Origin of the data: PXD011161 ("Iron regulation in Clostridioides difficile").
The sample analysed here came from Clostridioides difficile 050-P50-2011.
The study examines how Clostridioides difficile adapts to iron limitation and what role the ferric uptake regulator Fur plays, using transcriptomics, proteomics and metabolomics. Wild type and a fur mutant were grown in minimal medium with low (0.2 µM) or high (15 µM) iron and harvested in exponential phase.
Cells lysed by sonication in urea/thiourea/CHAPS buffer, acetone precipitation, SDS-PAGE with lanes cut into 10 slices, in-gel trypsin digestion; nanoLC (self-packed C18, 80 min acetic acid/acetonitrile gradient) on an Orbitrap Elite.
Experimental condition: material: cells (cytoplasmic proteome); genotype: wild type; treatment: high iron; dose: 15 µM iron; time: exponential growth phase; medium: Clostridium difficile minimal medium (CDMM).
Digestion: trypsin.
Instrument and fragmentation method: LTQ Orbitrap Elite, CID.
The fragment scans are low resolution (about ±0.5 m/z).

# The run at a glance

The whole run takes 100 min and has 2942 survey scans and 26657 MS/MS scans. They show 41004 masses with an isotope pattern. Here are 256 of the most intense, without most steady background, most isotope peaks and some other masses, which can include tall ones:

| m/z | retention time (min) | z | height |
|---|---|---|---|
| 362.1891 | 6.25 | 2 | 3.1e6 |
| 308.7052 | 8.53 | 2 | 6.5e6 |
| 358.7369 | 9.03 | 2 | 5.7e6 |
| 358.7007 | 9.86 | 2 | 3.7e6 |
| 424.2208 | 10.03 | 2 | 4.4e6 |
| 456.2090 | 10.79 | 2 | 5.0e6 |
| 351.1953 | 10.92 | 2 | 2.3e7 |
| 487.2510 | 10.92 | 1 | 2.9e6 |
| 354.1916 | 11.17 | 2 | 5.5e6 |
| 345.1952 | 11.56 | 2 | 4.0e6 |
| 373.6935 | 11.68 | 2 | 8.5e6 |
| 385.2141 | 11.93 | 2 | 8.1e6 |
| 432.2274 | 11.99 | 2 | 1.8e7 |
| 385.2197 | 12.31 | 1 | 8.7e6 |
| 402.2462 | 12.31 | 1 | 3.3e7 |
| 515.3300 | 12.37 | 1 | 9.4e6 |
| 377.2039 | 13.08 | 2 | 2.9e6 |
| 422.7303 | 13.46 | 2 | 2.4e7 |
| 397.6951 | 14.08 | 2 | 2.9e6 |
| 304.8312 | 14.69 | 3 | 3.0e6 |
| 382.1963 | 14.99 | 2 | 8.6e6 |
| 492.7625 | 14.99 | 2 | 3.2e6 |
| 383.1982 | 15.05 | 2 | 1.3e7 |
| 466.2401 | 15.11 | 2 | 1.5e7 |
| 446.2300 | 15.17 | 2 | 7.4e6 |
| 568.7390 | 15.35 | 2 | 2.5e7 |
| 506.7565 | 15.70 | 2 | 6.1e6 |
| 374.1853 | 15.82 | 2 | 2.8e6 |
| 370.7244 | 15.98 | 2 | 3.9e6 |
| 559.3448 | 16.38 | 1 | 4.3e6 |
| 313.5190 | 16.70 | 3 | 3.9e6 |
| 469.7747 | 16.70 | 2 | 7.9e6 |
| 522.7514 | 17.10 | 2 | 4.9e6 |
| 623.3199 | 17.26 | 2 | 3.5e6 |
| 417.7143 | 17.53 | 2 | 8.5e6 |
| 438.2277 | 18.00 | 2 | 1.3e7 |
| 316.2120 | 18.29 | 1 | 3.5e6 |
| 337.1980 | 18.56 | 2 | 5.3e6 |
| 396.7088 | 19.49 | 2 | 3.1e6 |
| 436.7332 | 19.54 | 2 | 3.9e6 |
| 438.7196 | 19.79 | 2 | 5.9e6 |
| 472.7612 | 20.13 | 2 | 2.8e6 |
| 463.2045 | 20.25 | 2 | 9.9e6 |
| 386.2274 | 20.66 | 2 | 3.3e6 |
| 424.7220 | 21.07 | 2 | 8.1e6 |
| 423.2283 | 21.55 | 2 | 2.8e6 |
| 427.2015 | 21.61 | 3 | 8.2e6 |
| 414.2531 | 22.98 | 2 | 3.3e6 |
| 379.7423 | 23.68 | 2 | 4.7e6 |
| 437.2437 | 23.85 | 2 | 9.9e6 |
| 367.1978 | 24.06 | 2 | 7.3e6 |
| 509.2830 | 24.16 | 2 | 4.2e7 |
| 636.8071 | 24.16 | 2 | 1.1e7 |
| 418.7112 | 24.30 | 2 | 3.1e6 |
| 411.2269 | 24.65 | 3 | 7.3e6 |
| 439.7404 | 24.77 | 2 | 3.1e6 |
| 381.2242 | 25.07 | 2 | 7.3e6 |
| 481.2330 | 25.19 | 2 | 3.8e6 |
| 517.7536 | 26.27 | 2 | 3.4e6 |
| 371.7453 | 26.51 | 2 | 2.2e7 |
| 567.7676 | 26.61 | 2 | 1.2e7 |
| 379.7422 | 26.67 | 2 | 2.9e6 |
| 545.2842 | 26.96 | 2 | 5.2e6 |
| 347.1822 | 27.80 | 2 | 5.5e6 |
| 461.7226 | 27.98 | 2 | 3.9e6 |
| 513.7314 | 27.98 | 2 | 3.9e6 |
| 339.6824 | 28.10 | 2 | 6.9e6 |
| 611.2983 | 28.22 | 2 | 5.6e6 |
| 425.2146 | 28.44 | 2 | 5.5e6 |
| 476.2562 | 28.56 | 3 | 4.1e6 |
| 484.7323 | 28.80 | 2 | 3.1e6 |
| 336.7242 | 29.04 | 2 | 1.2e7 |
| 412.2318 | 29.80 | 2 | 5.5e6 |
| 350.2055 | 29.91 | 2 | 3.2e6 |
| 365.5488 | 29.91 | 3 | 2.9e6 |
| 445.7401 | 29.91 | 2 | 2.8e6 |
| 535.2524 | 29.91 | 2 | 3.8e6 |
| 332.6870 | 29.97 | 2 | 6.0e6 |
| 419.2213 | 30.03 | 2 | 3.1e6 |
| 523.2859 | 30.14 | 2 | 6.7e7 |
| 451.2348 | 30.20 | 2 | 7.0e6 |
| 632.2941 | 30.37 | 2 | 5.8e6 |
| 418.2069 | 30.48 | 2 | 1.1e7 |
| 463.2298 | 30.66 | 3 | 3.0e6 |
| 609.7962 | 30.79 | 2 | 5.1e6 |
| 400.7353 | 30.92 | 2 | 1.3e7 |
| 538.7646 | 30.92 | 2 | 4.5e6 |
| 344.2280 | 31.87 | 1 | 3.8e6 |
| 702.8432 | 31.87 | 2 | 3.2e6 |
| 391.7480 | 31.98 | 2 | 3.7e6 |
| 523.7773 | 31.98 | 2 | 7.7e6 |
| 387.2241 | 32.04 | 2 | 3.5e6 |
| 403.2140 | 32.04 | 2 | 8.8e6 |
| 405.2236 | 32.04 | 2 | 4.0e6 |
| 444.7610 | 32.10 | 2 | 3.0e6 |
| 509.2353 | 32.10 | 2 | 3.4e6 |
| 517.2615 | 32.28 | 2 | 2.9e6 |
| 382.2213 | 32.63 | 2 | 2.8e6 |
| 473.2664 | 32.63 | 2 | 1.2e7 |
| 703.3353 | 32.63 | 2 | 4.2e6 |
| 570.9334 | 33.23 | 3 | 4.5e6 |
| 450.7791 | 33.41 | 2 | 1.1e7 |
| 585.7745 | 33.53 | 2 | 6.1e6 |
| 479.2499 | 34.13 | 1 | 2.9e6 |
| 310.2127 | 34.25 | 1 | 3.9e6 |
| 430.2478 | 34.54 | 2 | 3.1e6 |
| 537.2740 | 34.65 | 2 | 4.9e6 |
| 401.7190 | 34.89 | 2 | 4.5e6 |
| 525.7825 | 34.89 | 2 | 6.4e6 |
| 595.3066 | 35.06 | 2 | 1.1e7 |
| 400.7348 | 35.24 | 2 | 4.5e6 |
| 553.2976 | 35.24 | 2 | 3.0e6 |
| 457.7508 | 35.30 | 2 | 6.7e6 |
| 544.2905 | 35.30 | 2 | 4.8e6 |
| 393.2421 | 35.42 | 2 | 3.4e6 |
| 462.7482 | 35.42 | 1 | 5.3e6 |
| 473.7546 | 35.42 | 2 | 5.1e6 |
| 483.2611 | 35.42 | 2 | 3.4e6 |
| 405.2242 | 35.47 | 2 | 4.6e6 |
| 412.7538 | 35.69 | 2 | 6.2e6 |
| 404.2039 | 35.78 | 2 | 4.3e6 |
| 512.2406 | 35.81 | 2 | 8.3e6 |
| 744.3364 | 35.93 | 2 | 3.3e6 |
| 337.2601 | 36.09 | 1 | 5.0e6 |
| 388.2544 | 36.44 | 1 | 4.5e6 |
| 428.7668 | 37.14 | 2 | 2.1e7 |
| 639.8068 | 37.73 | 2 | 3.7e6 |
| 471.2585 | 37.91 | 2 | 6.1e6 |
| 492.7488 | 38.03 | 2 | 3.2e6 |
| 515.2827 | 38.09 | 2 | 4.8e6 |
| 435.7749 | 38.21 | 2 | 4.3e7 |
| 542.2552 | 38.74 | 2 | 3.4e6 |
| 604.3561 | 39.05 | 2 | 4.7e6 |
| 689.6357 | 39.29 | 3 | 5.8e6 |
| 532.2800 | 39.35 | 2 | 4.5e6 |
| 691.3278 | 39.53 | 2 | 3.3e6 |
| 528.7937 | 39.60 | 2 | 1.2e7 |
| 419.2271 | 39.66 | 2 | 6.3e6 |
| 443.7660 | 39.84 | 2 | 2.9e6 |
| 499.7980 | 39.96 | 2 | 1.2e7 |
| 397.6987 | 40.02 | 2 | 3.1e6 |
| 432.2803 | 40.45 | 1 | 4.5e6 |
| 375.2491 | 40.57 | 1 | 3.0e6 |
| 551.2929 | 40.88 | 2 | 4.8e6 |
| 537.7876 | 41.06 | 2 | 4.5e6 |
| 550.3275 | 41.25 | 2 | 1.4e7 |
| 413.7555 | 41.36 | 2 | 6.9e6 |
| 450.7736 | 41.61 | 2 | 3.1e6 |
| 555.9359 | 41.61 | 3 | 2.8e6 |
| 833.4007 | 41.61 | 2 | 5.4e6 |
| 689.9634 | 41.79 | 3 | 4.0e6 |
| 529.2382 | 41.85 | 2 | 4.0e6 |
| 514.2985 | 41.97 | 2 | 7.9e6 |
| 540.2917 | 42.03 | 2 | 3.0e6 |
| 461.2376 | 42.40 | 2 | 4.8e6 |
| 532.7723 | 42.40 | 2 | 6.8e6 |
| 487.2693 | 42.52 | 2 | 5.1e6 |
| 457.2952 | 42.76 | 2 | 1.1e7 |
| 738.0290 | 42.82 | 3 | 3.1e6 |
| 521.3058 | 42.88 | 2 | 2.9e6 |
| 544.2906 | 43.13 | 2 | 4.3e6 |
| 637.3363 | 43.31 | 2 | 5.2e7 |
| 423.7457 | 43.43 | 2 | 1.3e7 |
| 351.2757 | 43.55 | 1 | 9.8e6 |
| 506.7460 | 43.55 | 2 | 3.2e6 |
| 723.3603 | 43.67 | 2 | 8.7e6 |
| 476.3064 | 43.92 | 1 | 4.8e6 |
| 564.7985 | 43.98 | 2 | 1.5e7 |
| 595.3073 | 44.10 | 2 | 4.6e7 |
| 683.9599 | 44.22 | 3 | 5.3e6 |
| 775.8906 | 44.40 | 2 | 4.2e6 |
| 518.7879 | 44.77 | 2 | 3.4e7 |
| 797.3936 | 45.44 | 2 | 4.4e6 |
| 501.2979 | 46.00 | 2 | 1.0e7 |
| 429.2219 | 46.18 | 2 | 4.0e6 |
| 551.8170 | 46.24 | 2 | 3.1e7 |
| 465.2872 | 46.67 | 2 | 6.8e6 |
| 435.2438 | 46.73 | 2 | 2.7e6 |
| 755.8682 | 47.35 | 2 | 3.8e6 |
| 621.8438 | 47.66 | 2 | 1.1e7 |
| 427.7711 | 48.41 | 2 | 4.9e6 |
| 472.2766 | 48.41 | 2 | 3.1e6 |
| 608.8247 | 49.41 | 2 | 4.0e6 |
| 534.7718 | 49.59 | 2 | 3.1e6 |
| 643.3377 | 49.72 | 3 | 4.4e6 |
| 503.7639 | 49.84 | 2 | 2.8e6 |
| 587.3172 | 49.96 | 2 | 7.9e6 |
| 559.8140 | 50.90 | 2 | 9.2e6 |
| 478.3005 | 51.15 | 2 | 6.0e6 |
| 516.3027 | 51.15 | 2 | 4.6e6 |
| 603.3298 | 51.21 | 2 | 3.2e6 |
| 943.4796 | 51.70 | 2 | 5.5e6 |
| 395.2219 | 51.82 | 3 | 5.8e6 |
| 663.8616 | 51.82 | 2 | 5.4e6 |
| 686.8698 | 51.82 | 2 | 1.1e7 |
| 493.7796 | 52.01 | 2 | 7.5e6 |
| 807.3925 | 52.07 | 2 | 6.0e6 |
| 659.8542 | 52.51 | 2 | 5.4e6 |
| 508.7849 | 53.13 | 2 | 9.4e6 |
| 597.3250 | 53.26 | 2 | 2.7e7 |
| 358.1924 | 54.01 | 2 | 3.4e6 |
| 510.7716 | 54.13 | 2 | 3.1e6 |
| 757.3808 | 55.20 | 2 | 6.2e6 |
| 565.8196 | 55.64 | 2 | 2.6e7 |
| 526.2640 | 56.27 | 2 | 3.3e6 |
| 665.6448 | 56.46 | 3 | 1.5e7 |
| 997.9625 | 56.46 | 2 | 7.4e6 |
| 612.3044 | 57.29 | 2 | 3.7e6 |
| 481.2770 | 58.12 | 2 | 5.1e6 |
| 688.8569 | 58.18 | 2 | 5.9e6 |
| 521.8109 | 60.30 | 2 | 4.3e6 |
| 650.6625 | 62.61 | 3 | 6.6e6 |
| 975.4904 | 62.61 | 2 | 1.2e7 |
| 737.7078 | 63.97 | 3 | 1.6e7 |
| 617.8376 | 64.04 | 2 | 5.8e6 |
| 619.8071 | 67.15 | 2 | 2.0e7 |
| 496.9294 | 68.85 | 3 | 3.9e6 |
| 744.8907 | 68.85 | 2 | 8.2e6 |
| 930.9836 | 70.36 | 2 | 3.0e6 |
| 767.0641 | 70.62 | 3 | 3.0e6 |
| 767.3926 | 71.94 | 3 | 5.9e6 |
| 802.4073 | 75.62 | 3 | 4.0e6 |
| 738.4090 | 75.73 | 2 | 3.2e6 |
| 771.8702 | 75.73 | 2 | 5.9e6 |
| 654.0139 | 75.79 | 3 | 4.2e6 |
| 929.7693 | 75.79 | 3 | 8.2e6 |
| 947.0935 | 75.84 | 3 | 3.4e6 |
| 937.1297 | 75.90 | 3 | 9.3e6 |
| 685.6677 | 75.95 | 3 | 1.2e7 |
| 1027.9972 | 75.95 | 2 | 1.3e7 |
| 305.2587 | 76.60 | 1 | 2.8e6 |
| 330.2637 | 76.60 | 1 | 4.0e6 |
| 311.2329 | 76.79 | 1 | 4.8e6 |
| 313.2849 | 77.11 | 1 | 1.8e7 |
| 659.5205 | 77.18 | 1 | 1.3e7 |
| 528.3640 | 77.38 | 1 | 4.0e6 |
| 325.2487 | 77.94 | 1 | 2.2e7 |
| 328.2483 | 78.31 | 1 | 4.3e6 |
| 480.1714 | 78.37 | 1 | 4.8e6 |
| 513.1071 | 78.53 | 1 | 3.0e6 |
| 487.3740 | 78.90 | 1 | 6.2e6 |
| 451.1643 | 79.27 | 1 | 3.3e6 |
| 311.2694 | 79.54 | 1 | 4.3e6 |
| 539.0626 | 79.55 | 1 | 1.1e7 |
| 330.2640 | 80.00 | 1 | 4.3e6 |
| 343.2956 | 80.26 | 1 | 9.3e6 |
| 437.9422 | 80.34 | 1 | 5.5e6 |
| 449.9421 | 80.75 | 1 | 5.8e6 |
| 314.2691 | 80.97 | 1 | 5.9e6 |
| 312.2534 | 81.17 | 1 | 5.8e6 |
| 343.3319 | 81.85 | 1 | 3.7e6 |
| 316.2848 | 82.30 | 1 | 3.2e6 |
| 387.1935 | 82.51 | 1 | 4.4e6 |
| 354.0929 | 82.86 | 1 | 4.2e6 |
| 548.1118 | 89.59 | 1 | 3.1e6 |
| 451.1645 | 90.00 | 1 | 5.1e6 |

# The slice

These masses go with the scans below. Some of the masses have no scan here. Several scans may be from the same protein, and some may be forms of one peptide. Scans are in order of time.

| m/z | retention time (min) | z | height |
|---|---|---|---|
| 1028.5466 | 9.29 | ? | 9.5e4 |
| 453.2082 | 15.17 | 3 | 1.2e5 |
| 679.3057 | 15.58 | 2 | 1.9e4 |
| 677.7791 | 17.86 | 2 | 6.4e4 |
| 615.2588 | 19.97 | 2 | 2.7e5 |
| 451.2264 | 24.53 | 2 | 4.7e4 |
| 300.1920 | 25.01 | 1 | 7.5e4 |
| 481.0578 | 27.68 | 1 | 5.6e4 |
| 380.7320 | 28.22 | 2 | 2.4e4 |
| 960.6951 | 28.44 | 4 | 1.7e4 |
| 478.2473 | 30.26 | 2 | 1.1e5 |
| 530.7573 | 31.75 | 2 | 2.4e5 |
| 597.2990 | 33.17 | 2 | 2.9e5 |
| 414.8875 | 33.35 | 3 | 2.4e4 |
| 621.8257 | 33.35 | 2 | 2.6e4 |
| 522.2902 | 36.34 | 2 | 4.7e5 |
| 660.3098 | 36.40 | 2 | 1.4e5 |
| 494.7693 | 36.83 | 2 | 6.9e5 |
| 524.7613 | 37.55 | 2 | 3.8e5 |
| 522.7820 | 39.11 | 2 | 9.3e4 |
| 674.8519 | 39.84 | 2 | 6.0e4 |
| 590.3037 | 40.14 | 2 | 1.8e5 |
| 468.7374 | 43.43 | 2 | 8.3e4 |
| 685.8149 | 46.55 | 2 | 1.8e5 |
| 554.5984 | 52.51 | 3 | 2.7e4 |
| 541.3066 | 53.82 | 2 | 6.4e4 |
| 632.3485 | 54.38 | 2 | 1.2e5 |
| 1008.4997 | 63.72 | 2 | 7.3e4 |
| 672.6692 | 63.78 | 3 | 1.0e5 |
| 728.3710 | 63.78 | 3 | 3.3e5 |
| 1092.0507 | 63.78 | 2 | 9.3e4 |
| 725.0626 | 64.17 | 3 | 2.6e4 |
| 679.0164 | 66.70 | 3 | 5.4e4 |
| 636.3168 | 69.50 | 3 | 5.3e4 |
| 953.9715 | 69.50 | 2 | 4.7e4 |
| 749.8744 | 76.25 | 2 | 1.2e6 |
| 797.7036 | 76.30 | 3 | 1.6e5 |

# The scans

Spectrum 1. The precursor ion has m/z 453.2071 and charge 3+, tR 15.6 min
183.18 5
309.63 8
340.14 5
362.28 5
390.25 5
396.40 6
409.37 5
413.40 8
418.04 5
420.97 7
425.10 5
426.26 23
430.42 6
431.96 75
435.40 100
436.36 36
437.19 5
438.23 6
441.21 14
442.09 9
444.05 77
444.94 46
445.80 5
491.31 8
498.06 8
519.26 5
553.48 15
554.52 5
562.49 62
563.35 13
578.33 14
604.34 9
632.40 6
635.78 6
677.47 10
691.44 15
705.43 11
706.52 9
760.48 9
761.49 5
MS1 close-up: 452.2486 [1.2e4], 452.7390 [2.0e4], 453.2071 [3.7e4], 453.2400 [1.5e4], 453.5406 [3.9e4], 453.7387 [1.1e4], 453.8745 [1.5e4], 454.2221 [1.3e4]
Assignments:
309.63,y5 2+
431.96,y7-H2O 2+
441.21,y7 2+
498.06,y8 2+
553.48,y9-H2O 2+
562.49,y9 2+
635.78,y10 2+
Best hit: SM[Oxidation]ENFDNQTKK [probable, 95%]

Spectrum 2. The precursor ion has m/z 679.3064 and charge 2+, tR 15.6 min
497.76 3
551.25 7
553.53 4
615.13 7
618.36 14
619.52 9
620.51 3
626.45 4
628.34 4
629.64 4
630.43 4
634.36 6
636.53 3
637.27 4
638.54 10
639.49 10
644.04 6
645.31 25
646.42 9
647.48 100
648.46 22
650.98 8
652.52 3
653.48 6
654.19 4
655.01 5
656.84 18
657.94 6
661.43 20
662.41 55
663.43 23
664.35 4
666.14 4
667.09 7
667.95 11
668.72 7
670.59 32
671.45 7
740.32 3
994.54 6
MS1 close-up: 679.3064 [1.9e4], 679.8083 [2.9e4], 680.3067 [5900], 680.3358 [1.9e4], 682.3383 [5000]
Assignments:
618.36,y5
670.59,prec-H2O 2+
740.32,b6
994.54,y8
Best hit: SM[Oxidation]ENFDNQTKK [uncertain, 60%] or another sequence or form [uncertain, 40%]

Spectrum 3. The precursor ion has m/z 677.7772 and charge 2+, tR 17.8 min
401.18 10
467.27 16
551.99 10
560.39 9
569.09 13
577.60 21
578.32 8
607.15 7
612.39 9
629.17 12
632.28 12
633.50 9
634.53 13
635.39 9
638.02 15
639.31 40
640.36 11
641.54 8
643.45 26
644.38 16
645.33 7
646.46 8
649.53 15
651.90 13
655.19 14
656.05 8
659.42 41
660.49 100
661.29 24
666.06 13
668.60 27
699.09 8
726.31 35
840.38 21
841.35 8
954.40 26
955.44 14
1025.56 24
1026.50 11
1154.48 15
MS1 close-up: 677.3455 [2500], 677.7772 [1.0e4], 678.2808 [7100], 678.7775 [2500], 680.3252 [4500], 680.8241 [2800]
Assignments:
401.18,b4
467.27,y3
629.17,b6
639.31,y5
640.36,y5 13C
726.31,y6
840.38,y7
841.35,y7 13C
954.40,y8
955.44,y8 13C
1025.56,y9
1026.50,y9 13C
1154.48,y10
Best hit: AEEANNSGDYER [secure, 99%]

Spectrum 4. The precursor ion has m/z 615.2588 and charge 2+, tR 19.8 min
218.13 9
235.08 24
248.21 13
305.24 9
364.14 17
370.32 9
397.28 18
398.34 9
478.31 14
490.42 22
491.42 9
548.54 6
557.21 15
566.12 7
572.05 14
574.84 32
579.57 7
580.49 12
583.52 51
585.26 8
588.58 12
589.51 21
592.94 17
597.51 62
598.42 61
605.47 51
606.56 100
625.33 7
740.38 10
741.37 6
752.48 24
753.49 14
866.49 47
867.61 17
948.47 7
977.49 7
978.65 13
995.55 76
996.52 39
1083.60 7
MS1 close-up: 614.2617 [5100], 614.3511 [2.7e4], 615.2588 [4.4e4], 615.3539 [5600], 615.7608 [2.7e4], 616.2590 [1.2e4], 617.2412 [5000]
Assignments:
235.08,b2
248.21,y2
364.14,b3
478.31,b4
490.42,y4
491.42,y4 13C
572.05,y9 2+
605.47,y5
606.56,prec-H2O 2+
625.33,b5
740.38,b6
741.37,b6 13C
752.48,y6
753.49,y6 13C
866.49,y7
867.61,y7 13C
977.49,y8-H2O
978.65,y8-NH3
995.55,y8
996.52,y8 13C
1083.60,b9
Best hit: SM[Oxidation]ENFDNQTK [secure, 99%]

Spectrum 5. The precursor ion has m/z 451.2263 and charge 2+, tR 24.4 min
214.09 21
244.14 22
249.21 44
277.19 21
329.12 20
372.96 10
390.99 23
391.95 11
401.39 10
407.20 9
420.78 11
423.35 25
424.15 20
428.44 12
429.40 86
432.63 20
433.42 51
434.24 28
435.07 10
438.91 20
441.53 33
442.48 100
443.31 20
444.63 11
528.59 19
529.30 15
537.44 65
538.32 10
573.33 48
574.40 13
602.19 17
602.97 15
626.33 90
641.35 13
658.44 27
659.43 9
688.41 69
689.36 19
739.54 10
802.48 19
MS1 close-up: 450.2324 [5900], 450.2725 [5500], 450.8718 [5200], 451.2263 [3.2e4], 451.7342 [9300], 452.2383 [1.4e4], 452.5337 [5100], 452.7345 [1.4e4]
Assignments:
214.09,b2
244.14,y2
329.12,b3
442.48,prec-H2O 2+
573.33,y5
574.40,y5 13C
641.35,b6-NH3
658.44,b6
659.43,b6 13C
688.41,y6
689.36,y6 13C
802.48,y7
Best hit: VNDPTMPK [probable, 95%]

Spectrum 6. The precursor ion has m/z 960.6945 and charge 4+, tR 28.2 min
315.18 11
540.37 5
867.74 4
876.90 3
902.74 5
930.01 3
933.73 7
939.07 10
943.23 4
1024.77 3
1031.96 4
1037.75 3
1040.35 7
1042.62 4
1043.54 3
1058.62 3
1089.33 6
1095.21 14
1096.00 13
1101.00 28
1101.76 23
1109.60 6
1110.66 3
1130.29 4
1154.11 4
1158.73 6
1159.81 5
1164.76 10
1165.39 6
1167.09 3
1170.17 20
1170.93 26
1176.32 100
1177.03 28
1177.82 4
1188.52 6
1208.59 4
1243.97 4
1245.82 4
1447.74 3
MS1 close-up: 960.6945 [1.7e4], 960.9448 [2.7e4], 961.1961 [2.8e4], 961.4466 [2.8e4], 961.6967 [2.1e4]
Assignments:
315.18,y3
540.37,y5
933.73,y25 3+
1040.35,b18 2+
1042.62,b9
1043.54,b9 13C
1095.21,b29-H2O 3+ or b29-NH3 3+
1101.00,b29 3+
1109.60,y10
1110.66,y10 13C
1170.17,b31-H2O 3+
1176.32,b31 3+
1447.74,y26-H2O 2+
Best hit: NNQNTNNQNPNNQQKPETPPTDNKPNETQPQPQA [probable, 90%]

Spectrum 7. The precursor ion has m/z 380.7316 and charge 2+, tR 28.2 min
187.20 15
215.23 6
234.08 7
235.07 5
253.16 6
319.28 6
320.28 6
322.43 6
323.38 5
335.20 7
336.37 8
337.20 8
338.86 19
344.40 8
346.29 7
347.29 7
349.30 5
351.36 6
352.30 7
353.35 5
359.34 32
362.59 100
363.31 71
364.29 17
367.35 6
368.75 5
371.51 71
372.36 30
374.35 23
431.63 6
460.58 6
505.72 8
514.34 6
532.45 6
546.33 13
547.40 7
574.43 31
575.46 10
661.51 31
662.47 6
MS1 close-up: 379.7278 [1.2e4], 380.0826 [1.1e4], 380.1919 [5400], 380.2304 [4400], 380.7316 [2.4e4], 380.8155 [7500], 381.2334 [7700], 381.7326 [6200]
Assignments:
187.20,b2
347.29,y3
371.51,prec-H2O 2+
574.43,y5
575.46,y5 13C
661.51,y6
662.47,y6 13C
Best hit: VSNLLSK [probable, 85%] or another sequence or form [outside chance, 15%]

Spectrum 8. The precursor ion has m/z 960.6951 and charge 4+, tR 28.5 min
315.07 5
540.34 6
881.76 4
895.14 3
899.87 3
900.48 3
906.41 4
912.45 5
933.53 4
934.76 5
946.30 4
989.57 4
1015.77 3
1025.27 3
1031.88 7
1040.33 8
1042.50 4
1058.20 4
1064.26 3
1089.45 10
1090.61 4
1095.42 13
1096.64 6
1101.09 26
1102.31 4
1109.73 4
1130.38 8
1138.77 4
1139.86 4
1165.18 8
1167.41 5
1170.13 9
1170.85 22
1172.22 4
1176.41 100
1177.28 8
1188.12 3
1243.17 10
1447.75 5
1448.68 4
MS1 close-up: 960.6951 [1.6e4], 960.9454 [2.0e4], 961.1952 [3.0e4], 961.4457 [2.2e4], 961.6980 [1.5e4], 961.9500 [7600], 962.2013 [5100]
The same precursor as scan 6 and at about the same time. Shared peaks include scan 6's b9, b18 2+, b29 3+, y3 and y5.
Assignments:
315.07,y3
540.34,y5
900.48,a8
989.57,b17 2+
1040.33,b18 2+
1042.50,b9
1101.09,b29 3+
1170.13,b31-H2O 3+
1447.75,y26-H2O 2+
Best hit: NNQNTNNQNPNNQQKPETPPTDNKPNETQPQPQA [probable, 90%]

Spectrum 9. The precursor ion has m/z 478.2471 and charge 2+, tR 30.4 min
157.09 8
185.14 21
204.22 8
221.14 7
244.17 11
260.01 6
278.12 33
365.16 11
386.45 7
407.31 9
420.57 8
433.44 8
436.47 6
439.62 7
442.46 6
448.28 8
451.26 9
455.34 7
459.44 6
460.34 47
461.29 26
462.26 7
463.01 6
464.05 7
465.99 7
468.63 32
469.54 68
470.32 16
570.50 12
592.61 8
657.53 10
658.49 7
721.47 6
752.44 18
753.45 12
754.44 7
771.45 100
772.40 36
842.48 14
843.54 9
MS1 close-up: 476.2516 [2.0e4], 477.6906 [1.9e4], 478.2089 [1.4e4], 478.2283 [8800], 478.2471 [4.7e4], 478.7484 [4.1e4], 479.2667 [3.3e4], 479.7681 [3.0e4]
Assignments:
157.09,a2
185.14,b2
244.17,y2
407.31,y3
469.54,prec-H2O 2+
570.50,y4
657.53,y5
771.45,y6
772.40,y6 13C
842.48,y7
843.54,y7 13C
Best hit: IANSYYPK [secure, 99%]

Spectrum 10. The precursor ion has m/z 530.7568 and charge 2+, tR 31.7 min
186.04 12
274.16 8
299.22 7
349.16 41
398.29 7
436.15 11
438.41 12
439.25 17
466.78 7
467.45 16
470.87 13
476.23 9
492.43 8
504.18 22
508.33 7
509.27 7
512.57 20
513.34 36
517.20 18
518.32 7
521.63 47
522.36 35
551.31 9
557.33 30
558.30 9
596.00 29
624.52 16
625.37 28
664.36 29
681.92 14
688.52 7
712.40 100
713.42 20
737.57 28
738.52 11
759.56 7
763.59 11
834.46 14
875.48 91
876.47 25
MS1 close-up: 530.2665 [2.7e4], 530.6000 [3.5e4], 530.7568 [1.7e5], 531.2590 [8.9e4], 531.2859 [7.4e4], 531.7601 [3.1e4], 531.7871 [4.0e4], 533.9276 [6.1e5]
Assignments:
186.04,b2
349.16,b3
436.15,b4
438.41,y7 2+
439.25,y3
508.33,y4-H2O
517.20,b5-H2O
521.63,prec-H2O 2+
625.37,y5
712.40,y6
713.42,y6 13C
875.48,y7
876.47,y7 13C
Best hit: NAYSVSTYR [secure, 99%]

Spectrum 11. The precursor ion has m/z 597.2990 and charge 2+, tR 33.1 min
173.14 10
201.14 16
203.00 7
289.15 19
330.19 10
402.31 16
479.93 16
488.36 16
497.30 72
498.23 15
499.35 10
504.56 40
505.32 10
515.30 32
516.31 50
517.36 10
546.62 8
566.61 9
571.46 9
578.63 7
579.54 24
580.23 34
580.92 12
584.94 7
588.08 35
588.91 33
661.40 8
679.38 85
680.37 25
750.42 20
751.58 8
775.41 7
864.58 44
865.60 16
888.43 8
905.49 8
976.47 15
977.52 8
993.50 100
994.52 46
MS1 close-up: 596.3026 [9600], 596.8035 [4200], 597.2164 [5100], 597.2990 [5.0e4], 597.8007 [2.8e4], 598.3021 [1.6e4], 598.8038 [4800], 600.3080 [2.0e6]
Assignments:
173.14,a2
201.14,b2
289.15,y2
330.19,b3
402.31,y3
488.36,y8-H2O 2+
497.30,y8 2+ or b5-H2O
515.30,b5
516.31,y4
517.36,y4 13C
588.08,prec-H2O 2+
679.38,y5
680.37,y5 13C
750.42,y6
751.58,y6 13C
775.41,b7-NH3
864.58,y7
865.60,y7 13C
888.43,b8-NH3
905.49,b8
976.47,y8-NH3
977.52,y8-NH3 13C
993.50,y8
994.52,y8 13C
Best hit: TVENAYNLNR [secure, 99%]

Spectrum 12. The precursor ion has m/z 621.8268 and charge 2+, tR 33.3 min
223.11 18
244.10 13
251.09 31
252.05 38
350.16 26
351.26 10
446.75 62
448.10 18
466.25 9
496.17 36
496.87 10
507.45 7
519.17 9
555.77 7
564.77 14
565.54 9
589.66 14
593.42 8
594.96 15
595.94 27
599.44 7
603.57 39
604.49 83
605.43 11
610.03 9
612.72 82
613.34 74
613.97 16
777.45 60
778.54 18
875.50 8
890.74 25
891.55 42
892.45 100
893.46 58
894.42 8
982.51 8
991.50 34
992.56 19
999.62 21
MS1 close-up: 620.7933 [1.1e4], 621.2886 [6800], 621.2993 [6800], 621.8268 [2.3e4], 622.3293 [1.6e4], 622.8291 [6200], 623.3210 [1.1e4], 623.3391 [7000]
Assignments:
244.10,y2
252.05,b2
448.10,b4-H2O
466.25,b4
496.17,y9 2+
555.77,y10-H2O 2+
564.77,y10 2+
593.42,y5
612.72,prec-H2O 2+
777.45,y7
778.54,y7 13C
890.74,y8
982.51,b9-NH3
991.50,y9
992.56,y9 13C
999.62,b9
Best hit: NHTIPSSYVPK [secure, 99%]

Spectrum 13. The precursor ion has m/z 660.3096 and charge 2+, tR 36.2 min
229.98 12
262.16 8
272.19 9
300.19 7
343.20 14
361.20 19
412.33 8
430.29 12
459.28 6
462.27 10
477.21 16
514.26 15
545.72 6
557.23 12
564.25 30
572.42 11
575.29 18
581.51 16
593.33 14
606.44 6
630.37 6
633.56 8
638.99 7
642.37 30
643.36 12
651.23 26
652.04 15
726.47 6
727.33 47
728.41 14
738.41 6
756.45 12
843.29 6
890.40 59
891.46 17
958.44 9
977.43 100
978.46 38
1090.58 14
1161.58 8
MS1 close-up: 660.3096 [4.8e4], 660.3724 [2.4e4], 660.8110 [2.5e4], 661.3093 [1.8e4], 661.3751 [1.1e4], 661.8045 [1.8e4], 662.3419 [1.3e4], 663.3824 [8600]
Assignments:
229.98,b3
343.20,b4
412.33,b5-H2O
430.29,b5
459.28,y4-H2O
477.21,y4
545.72,y9 2+
564.25,y5
572.42,y10-H2O 2+
575.29,b6-H2O
581.51,y10 2+
593.33,b6
651.23,prec-H2O 2+
727.33,y6
728.41,y6 13C
738.41,b7-H2O
756.45,b7
843.29,b8
890.40,y7
891.46,y7 13C
958.44,b9
977.43,y8
978.46,y8 13C
1090.58,y9
1161.58,y10
Best hit: SAALSYYSDTNK [secure, 99%]

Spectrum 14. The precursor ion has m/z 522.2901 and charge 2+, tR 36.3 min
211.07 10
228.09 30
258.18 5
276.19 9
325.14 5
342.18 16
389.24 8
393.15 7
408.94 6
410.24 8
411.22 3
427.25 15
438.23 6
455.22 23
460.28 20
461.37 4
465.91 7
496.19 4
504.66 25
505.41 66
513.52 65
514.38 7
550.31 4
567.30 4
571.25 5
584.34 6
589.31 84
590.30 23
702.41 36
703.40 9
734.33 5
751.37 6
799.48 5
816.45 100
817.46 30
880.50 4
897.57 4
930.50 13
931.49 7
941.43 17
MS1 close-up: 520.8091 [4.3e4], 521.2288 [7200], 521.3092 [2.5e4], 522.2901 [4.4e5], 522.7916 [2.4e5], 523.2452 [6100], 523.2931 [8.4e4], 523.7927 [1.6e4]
Assignments:
211.07,b2-NH3
228.09,b2
258.18,y2-H2O
276.19,y2
325.14,b3-NH3
342.18,b3
389.24,y3
408.94,y7 2+
427.25,a4
438.23,b4-NH3
455.22,b4
460.28,y4
461.37,y4 13C
465.91,y8 2+
513.52,prec-H2O 2+
567.30,b5-NH3
571.25,y5-H2O
584.34,b5
589.31,y5
590.30,y5 13C
702.41,y6
703.40,y6 13C
751.37,b7-NH3
799.48,y7-NH3
816.45,y7
817.46,y7 13C
880.50,b8-NH3
897.57,b8
930.50,y8
931.49,y8 13C
Best hit: LNNIEAIEK [secure, 99%]

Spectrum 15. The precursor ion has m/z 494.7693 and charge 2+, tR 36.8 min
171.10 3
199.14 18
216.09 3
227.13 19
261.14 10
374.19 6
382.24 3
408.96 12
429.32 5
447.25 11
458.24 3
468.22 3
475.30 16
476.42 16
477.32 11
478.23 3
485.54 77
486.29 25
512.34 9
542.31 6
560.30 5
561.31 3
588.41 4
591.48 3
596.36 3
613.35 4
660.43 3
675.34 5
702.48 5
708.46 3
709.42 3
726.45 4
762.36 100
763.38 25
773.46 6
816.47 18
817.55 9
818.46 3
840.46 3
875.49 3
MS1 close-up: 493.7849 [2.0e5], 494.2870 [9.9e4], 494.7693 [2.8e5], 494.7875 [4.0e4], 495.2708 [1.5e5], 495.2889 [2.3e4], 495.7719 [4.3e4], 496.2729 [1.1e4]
Assignments:
199.14,a2
227.13,b2
261.14,y2
447.25,y4
485.54,prec-H2O 2+
560.30,y5
675.34,y6
762.36,y7
763.38,y7 13C
875.49,y8
Best hit: LLSDIGENK [secure, 99%]

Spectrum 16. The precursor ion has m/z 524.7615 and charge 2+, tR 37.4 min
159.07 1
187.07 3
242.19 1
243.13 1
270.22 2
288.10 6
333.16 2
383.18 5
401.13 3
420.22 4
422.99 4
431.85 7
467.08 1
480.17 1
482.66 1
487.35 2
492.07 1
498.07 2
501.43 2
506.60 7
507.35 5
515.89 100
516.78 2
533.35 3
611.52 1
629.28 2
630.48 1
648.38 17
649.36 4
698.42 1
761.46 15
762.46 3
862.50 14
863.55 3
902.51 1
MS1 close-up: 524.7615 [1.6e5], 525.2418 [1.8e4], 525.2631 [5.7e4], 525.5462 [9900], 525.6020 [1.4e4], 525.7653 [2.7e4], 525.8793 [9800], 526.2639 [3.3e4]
Assignments:
159.07,a2
187.07,b2
270.22,b3-H2O
288.10,b3
333.16,y3
383.18,b4-H2O
401.13,b4
420.22,y4
431.85,y8 2+
498.07,b5-H2O
515.89,prec-H2O 2+
533.35,y5
629.28,b6
648.38,y6
649.36,y6 13C
761.46,y7
762.46,y7 13C
862.50,y8
863.55,y8 13C
Best hit: DATLDISGEK [secure, 99%]

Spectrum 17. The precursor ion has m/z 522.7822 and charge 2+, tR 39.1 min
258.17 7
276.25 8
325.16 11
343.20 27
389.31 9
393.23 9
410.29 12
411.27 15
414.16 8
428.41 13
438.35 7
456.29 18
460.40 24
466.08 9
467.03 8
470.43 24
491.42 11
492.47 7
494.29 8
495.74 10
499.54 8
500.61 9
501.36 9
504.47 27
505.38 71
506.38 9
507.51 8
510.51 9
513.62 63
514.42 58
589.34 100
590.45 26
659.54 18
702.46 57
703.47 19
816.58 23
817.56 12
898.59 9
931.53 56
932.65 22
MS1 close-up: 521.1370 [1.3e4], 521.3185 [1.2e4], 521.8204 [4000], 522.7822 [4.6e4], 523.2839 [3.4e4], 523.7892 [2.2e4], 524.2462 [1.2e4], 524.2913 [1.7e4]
Relative to scan 14, the neutral mass is about 0.98 Da heavier. Shared peaks include that scan's y2, y3, y4, y5, y6 and y7.
Assignments:
258.17,y2-H2O
276.25,y2
325.16,b3-H2O
343.20,b3
389.31,y3
438.35,b4-H2O
456.29,b4
460.40,y4
513.62,prec-H2O 2+
589.34,y5
590.45,y5 13C
702.46,y6
703.47,y6 13C
816.58,y7
817.56,y7 13C
898.59,b8
931.53,y8
932.65,y8 13C
Best hit: LN[Deamidated]NIEAIEK [uncertain, 55%] or LNN[Deamidated]IEAIEK [uncertain, 40%]
Too few site-determining ions to place the modification firmly.

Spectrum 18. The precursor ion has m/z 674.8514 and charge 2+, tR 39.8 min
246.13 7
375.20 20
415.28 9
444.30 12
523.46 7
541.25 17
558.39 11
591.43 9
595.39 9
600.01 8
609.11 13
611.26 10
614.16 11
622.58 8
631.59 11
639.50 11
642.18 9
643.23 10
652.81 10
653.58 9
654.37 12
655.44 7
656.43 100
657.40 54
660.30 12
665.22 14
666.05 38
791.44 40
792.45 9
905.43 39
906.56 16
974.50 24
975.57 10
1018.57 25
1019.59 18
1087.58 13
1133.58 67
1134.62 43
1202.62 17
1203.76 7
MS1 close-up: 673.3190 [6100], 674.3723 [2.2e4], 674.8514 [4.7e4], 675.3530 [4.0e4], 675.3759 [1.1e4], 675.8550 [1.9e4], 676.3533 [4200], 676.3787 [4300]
Assignments:
375.20,y3
444.30,b4
541.25,b5-NH3
558.39,b5
591.43,y5
631.59,y11 2+
654.37,b6-NH3
655.44,b6-NH3 13C
660.30,y6-H2O
666.05,prec-H2O 2+
791.44,y7
792.45,y7 13C
905.43,y8
906.56,y8 13C
974.50,b9
975.57,b9 13C
1018.57,y9
1019.59,y9 13C
1087.58,b10
1133.58,y10
1134.62,y10 13C
1202.62,b11
1203.76,b11 13C
Best hit: SKDLNLSTDLDK [secure, 99%]

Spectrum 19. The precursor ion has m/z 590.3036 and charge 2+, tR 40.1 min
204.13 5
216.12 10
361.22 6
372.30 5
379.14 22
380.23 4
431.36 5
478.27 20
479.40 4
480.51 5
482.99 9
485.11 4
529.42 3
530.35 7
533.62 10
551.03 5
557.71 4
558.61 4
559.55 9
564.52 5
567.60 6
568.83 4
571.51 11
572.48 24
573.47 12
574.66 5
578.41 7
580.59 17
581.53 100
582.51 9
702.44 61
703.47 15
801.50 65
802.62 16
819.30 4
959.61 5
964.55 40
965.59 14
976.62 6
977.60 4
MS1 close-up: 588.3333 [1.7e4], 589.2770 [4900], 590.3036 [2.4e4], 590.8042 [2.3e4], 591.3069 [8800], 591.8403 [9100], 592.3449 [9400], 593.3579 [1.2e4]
Assignments:
204.13,y2
216.12,b2
361.22,b3-H2O
379.14,b3
380.23,b3 13C
478.27,b4
479.40,b4 13C
482.99,y9 2+
533.62,y10 2+
581.53,prec-H2O 2+
702.44,y7
703.47,y7 13C
801.50,y8
802.62,y8 13C
959.61,b9-NH3
964.55,y9
965.59,y9 13C
976.62,b9
977.60,b9 13C
Best hit: NTYVNGVDIGK [secure, 99%]

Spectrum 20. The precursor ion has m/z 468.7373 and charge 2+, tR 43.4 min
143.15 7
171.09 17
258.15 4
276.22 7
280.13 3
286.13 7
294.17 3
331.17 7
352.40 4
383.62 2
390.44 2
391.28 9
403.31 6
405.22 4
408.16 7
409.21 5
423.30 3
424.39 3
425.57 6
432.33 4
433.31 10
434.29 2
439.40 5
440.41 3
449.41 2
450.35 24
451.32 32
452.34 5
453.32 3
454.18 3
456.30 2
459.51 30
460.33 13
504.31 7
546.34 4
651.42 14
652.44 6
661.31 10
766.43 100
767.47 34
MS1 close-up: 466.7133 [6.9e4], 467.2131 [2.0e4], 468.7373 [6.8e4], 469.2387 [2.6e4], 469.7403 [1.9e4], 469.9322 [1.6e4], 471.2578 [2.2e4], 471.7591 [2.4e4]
Assignments:
143.15,a2
171.09,b2
276.22,y2
286.13,b3
391.28,y3
433.31,b4
434.29,b4 13C
459.51,prec-H2O 2+
504.31,y4
546.34,b5
651.42,y5
652.44,y5 13C
661.31,b6
766.43,y6
767.47,y6 13C
Best hit: AVDFIDEK [secure, 99%]

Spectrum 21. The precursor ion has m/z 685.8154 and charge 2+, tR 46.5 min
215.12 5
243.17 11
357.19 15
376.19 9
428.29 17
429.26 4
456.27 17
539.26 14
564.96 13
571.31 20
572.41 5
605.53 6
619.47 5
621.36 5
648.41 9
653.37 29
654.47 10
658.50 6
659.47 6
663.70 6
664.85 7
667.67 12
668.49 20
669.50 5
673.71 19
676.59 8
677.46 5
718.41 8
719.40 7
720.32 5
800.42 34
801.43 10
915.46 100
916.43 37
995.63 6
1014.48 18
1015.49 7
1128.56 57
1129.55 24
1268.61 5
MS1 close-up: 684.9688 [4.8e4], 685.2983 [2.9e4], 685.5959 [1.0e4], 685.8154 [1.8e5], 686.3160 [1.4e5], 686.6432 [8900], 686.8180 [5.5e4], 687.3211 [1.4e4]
Assignments:
215.12,a2
243.17,b2
357.19,b3
376.19,y3
428.29,a4
456.27,b4
539.26,y4
564.96,y9 2+
571.31,b5
572.41,b5 13C
653.37,y5
654.47,y5 13C
718.41,b6
800.42,y6
801.43,y6 13C
915.46,y7
916.43,y7 13C
995.63,b8
1014.48,y8
1015.49,y8 13C
1128.56,y9
1129.55,y9 13C
Best hit: LENVDFNYNDK [secure, 99%]

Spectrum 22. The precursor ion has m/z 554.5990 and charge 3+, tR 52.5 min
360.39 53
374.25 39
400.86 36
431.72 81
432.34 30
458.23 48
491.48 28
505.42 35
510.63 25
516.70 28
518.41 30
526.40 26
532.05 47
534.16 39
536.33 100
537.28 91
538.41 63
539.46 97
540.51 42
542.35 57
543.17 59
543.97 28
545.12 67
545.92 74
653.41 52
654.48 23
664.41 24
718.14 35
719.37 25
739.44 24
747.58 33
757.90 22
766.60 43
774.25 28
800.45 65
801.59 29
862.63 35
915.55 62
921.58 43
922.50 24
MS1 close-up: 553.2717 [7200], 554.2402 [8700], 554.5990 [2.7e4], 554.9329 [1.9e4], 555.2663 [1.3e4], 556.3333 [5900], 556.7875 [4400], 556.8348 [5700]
Compared with scan 21, this peptide measures about 291.16 Da heavier. The peaks in common include that scan's y4, y5, y6 and y7. Moved by the same mass: scan 21's b4 to 747.58 (b6 here), b5 to 862.63 (b7 here).
Assignments:
374.25,b6 2+
400.86,y6 2+
431.72,b7 2+
458.23,y7 2+
505.42,b8 2+
539.46,y4
540.51,y4 13C
653.41,y5
654.48,y5 13C
747.58,b6
800.45,y6
801.59,y6 13C
862.63,b7
915.55,y7
Best hit: YKLENVDFNYNDK [secure, 99%]

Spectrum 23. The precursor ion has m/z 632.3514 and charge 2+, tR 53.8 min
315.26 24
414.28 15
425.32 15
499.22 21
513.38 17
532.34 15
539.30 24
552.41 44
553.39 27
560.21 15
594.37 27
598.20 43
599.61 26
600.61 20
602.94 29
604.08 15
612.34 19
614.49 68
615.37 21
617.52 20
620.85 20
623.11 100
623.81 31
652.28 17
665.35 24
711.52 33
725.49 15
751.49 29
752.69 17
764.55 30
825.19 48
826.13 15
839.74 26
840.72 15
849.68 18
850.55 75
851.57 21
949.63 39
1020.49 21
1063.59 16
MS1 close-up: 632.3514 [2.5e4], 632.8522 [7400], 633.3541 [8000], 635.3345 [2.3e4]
Assignments:
315.26,b3
414.28,b4
425.32,y3
513.38,b5
539.30,y4
594.37,b6-H2O
612.34,b6
623.11,prec-H2O 2+
652.28,y5
725.49,b7
751.49,y6
752.69,y6 13C
850.55,y7
851.57,y7 13C
949.63,y8
Best hit: SNLVVVINYDK [secure, 99%]

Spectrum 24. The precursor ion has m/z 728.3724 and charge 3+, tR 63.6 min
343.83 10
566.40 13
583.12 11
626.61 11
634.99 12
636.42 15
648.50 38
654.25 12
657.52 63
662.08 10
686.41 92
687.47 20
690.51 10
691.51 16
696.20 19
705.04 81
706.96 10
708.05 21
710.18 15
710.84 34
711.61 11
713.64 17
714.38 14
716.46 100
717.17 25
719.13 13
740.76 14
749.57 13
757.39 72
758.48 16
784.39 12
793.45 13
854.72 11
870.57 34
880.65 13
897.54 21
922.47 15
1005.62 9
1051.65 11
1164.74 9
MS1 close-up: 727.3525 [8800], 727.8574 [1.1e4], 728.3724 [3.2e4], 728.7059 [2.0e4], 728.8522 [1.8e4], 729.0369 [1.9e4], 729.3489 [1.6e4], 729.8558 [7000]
Assignments:
343.83,y6 2+
634.99,y12-H2O 2+
648.50,b12-H2O 2+
654.25,b6-NH3
657.52,b12 2+
686.41,y6
687.47,y6 13C
705.04,b13-H2O 2+
749.57,b14 2+
757.39,y7
758.48,y7 13C
784.39,b7
870.57,y8
897.54,b8
Best hit: QGIENEILSNNTLAPEDAVR [probable, 90%]

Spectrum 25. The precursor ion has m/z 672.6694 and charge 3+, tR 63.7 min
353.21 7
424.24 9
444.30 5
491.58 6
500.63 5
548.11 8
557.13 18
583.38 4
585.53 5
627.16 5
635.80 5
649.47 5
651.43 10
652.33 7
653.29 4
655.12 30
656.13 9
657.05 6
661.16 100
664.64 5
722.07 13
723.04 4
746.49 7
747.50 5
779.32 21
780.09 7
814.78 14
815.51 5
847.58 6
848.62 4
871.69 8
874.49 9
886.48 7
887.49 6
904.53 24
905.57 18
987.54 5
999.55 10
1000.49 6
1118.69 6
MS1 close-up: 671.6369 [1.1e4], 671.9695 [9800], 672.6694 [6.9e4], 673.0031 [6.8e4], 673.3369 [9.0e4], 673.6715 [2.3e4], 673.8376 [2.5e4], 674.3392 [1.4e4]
Assignments:
353.21,b3-H2O
424.24,b4-H2O or y7 2+
557.13,b10 2+
583.38,y5
585.53,b11 2+
651.43,b6-H2O
722.07,y13-H2O 2+
746.49,y6
779.32,y14-H2O 2+ or y14-NH3 2+
814.78,y15-H2O 2+
847.58,y7
848.62,y7 13C
886.48,y8-H2O
904.53,y8
905.57,y8 13C
999.55,b9
1000.49,b9 13C
Best hit: EQLANIDTNLGTYSTTFK [probable, 90%]

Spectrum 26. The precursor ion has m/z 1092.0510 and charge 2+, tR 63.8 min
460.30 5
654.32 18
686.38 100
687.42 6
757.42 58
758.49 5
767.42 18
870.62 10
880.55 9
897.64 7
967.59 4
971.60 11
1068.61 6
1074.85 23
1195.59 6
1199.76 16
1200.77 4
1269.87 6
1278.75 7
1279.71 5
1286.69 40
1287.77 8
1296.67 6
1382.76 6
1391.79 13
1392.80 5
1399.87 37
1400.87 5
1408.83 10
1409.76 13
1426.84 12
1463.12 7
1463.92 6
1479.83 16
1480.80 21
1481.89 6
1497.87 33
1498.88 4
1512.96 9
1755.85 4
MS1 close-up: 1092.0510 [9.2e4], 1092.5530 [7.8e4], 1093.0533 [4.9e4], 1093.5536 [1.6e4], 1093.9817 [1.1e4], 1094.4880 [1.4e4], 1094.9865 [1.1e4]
The same neutral mass as scan 24, at another charge and at about the same time. Recurring here: that scan's b8, y6, y7 and y8.
Assignments:
460.30,y4
654.32,b6-NH3
686.38,y6
687.42,y6 13C
757.42,y7
758.49,y7 13C
767.42,b7-NH3
870.62,y8
880.55,b8-NH3
897.64,b8
967.59,b9-NH3
971.60,y9
1068.61,y10-NH3
1195.59,b11-NH3
1199.76,y11
1200.77,y11 13C
1286.69,y12
1287.77,y12 13C
1296.67,b12-NH3
1382.76,y13-NH3
1399.87,y13
1400.87,y13 13C
1408.83,b13-H2O
1409.76,b13-NH3
1426.84,b13
1479.83,b14-H2O
1480.80,b14-NH3
1481.89,b14-NH3 13C
1497.87,b14
1498.88,b14 13C
1512.96,y14
1755.85,y16
Best hit: QGIENEILSNNTLAPEDAVR [secure, 99%]

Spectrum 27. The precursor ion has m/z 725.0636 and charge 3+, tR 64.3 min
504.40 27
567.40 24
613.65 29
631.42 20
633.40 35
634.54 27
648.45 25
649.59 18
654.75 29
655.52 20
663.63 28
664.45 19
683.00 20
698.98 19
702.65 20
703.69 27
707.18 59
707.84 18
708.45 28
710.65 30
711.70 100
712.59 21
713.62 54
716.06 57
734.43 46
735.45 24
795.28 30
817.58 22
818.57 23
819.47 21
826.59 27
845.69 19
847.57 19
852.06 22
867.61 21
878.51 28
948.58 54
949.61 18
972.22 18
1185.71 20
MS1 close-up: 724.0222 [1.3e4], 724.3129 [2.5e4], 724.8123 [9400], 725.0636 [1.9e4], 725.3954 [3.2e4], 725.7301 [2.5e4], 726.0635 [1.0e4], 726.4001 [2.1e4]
Assignments:
504.40,y5
567.40,b5
613.65,b12 2+
633.40,y6
708.45,b7-NH3
711.70,b14-H2O 2+
716.06,y14-H2O 2+
734.43,y7
735.45,y7 13C
826.59,b16-H2O 2+
847.57,y8
948.58,y9
949.61,y9 13C
972.22,y19-H2O 2+
Best hit: LVLQIGTNTEGVTLTEAQSAK [probable, 90%]

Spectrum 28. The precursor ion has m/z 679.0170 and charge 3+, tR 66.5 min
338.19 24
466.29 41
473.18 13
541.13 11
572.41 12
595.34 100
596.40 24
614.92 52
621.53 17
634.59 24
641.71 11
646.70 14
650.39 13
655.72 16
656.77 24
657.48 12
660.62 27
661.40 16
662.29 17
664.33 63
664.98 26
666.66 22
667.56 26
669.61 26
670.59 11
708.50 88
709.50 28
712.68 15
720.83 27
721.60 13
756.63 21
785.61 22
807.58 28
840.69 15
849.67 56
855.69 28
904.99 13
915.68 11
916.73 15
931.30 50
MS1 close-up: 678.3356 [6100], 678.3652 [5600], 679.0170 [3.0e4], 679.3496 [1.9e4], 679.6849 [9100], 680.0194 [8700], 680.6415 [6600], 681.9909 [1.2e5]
Assignments:
338.19,y2
466.29,y3
595.34,y4
596.40,y4 13C
614.92,b11 2+
657.48,b6
664.33,b12 2+
708.50,y5
709.50,y5 13C
756.63,b7
785.61,b14 2+
807.58,y6
840.69,b15-H2O 2+
849.67,b15 2+
855.69,b8
931.30,b16 2+
Best hit: KVDNSLVVDEEVIEQYR [secure, 99%]

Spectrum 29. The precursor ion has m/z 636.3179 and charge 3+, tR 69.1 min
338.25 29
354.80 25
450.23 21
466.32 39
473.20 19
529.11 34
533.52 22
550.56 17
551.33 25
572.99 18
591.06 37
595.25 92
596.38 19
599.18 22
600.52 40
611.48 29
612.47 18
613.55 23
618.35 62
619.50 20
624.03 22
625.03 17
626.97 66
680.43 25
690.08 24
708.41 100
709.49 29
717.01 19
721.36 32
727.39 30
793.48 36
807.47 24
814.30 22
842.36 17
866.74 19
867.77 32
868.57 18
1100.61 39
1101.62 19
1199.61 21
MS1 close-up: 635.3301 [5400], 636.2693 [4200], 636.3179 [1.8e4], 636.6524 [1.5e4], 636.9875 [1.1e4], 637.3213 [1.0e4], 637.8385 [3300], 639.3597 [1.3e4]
Relative to scan 28, the neutral mass is about 128.10 Da lighter. Shared peaks include that scan's y2, y3, y4, y5 and y6. Moved by the same mass, divided by the ion's charge: that scan's b8 to 727.39 (b7 here), b12 2+ to 600.52 (b11 2+ here), b14 2+ to 721.36 (b13 2+ here).
Assignments:
338.25,y2
354.80,y5 2+
466.32,y3
533.52,y8 2+
591.06,y9 2+
595.25,y4
596.38,y4 13C
600.52,b11 2+
690.08,y11 2+
708.41,y5
709.49,y5 13C
721.36,b13 2+
727.39,b7
807.47,y6
842.36,b8
1100.61,b10
1101.62,b10 13C
1199.61,b11
Best hit: VDNSLVVDEEVIEQYR [secure, 99%]

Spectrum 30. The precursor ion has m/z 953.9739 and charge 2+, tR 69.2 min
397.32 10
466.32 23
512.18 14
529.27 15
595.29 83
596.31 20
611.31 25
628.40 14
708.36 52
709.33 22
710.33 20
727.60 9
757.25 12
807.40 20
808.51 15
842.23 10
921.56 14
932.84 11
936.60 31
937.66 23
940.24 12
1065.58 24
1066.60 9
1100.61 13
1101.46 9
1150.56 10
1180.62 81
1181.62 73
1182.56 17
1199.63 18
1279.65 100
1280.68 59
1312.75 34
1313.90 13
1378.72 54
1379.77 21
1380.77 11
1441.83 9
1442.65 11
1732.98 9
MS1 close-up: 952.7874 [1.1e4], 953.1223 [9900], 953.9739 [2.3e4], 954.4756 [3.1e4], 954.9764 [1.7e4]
Same neutral mass as scan 29, in a different charge state and at about the same time. Shared peaks include that scan's b7, b10, b11, y3, y4, y5 and y6.
Assignments:
466.32,y3
512.18,b5-NH3
529.27,b5
595.29,y4
596.31,y4 13C
611.31,b6-NH3
628.40,b6
708.36,y5
709.33,y5 13C
727.60,b7
807.40,y6
936.60,y7
937.66,y7 13C
1065.58,y8
1066.60,y8 13C
1100.61,b10
1101.46,b10 13C
1180.62,y9
1181.62,y9 13C
1199.63,b11
1279.65,y10
1280.68,y10 13C
1312.75,b12
1313.90,b12 13C
1378.72,y11
1379.77,y11 13C
1441.83,b13
1732.98,b15
Best hit: VDNSLVVDEEVIEQYR [secure, 99%]

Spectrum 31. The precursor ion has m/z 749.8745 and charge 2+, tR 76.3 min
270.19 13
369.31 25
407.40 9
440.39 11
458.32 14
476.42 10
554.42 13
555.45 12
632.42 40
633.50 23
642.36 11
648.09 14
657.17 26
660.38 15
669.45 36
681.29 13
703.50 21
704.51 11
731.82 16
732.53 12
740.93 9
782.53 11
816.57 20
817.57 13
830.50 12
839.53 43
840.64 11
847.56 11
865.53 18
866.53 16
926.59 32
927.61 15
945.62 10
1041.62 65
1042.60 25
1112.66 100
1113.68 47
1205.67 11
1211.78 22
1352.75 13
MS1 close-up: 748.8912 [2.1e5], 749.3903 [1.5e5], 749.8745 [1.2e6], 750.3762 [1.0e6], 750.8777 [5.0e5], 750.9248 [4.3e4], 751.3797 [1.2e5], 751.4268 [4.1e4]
Assignments:
270.19,b3-H2O
369.31,b4-H2O
407.40,y3
440.39,b5-H2O
458.32,b5
554.42,y4
632.42,a7
642.36,b7-H2O
648.09,y12-H2O 2+
657.17,y12 2+
660.38,b7
669.45,y5
740.93,prec-H2O 2+
782.53,y6
830.50,b9
839.53,y7
840.64,y7 13C
926.59,y8
927.61,y8 13C
945.62,b10
1041.62,y9
1042.60,y9 13C
1112.66,y10
1113.68,y10 13C
1205.67,b12
1211.78,y11
1352.75,b13
Best hit: DATVADSGIDFLFK [secure, 99%]

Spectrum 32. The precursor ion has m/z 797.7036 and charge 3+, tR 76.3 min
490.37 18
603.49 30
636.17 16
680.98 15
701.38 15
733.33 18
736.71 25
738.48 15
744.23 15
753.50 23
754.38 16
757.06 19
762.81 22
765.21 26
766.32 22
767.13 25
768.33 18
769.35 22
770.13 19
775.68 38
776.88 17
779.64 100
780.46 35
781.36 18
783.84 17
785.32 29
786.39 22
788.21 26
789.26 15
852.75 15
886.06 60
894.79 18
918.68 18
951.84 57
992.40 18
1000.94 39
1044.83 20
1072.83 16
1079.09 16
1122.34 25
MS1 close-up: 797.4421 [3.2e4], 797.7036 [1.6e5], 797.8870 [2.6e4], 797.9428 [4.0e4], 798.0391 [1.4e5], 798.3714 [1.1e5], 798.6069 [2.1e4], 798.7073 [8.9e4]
Assignments: none made
Best hit: unknown

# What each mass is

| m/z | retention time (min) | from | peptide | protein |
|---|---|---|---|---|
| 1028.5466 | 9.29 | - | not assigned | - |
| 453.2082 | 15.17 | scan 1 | SM[Oxidation]ENFDNQTKK | Hydrolase (A0A069A850) |
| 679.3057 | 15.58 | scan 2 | SM[Oxidation]ENFDNQTKK (uncertain) | Hydrolase (A0A069A850), if the peptide is right |
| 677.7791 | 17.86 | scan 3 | AEEANNSGDYER | UbiD family decarboxylase (A0A381IA06) |
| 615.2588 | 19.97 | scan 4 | SM[Oxidation]ENFDNQTK | Hydrolase (A0A069A850) |
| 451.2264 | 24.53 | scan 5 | VNDPTMPK | Hydrolase (A0A069A850) |
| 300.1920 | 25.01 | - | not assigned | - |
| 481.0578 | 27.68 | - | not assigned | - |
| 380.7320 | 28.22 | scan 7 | VSNLLSK | - |
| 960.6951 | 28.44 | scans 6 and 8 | NNQNTNNQNPNNQQKPETPPTDNKPNETQPQPQA | Hydrolase (A0A069A850) |
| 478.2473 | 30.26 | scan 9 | IANSYYPK | Hydrolase (A0A069A850) |
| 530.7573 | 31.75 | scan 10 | NAYSVSTYR | Hydrolase (A0A069A850) |
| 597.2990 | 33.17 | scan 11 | TVENAYNLNR | Hydrolase (A0A069A850) |
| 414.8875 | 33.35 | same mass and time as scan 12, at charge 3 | NHTIPSSYVPK | Hydrolase (A0A069A850) |
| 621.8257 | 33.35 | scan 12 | NHTIPSSYVPK | Hydrolase (A0A069A850) |
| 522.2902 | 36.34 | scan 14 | LNNIEAIEK | prdA |
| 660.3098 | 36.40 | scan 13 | SAALSYYSDTNK | Putative pilin protein (A0A069ANN2) |
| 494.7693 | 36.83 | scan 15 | LLSDIGENK | Putative pilin protein (A0A069ANN2) |
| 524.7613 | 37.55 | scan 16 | DATLDISGEK | Hydrolase (A0A069A850) |
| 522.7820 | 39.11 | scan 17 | LN[Deamidated]NIEAIEK (site uncertain) | prdA |
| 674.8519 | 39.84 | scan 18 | SKDLNLSTDLDK | Hydrolase (A0A069A850) |
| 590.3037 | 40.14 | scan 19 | NTYVNGVDIGK | Hydrolase (A0A069A850) (or a close relative) |
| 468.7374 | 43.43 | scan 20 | AVDFIDEK | UbiD family decarboxylase (A0A381IA06) |
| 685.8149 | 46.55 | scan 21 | LENVDFNYNDK | Hydrolase (A0A069A850) |
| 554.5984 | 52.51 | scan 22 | YKLENVDFNYNDK | Hydrolase (A0A069A850) |
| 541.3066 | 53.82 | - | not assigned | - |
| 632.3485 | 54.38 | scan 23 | SNLVVVINYDK | Hydrolase (A0A069A850) |
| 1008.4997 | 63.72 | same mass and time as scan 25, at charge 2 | EQLANIDTNLGTYSTTFK | Hydrolase (A0A069A850) |
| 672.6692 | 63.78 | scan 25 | EQLANIDTNLGTYSTTFK | Hydrolase (A0A069A850) |
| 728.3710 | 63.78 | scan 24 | QGIENEILSNNTLAPEDAVR | prdA |
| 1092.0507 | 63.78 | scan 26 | QGIENEILSNNTLAPEDAVR | prdA |
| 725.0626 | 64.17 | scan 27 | LVLQIGTNTEGVTLTEAQSAK | Putative pilin protein (A0A069ANN2) |
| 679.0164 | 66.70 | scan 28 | KVDNSLVVDEEVIEQYR | prdA |
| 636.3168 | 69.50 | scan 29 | VDNSLVVDEEVIEQYR | prdA |
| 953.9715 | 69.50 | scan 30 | VDNSLVVDEEVIEQYR | prdA |
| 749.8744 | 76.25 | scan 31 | DATVADSGIDFLFK | Hydrolase (A0A069A850) |
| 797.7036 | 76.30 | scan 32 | not assigned | - |

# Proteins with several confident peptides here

- Scans 1, 4, 5, 6, 8, 9, 10, 11, 12, 16, 18, 19, 21, 22, 23, 25 and 31: 16 peptides of Hydrolase (BN1095_340189, A0A069A850). These scans cover residues 38-48, 62-74, 80-101, 121-131, 151-160, 177-187, 206-223, 308-318, 321-334, 383-390, 401-409, 424-431 and 456-489 of its 489 residues. 1 of the peptides could also come from a close relative. Scan 2 may belong here too.
- Scans 3 and 20: 2 peptides of UbiD family decarboxylase (NCTC13307_01810, A0A381IA06). These scans cover residues 10-17 and 241-252 of its 463 residues.
- Scans 13, 15 and 27: 3 peptides of Putative pilin protein (BN1095_610041, A0A069ANN2). These scans cover residues 54-65 and 105-134 of its 171 residues.
- Scans 14, 17, 24, 26, 28, 29 and 30: 4 peptides of D-proline reductase proprotein prdA (prdA, Q17ZY9). These scans cover residues 342-358, 542-561 and 588-596 of its 626 residues.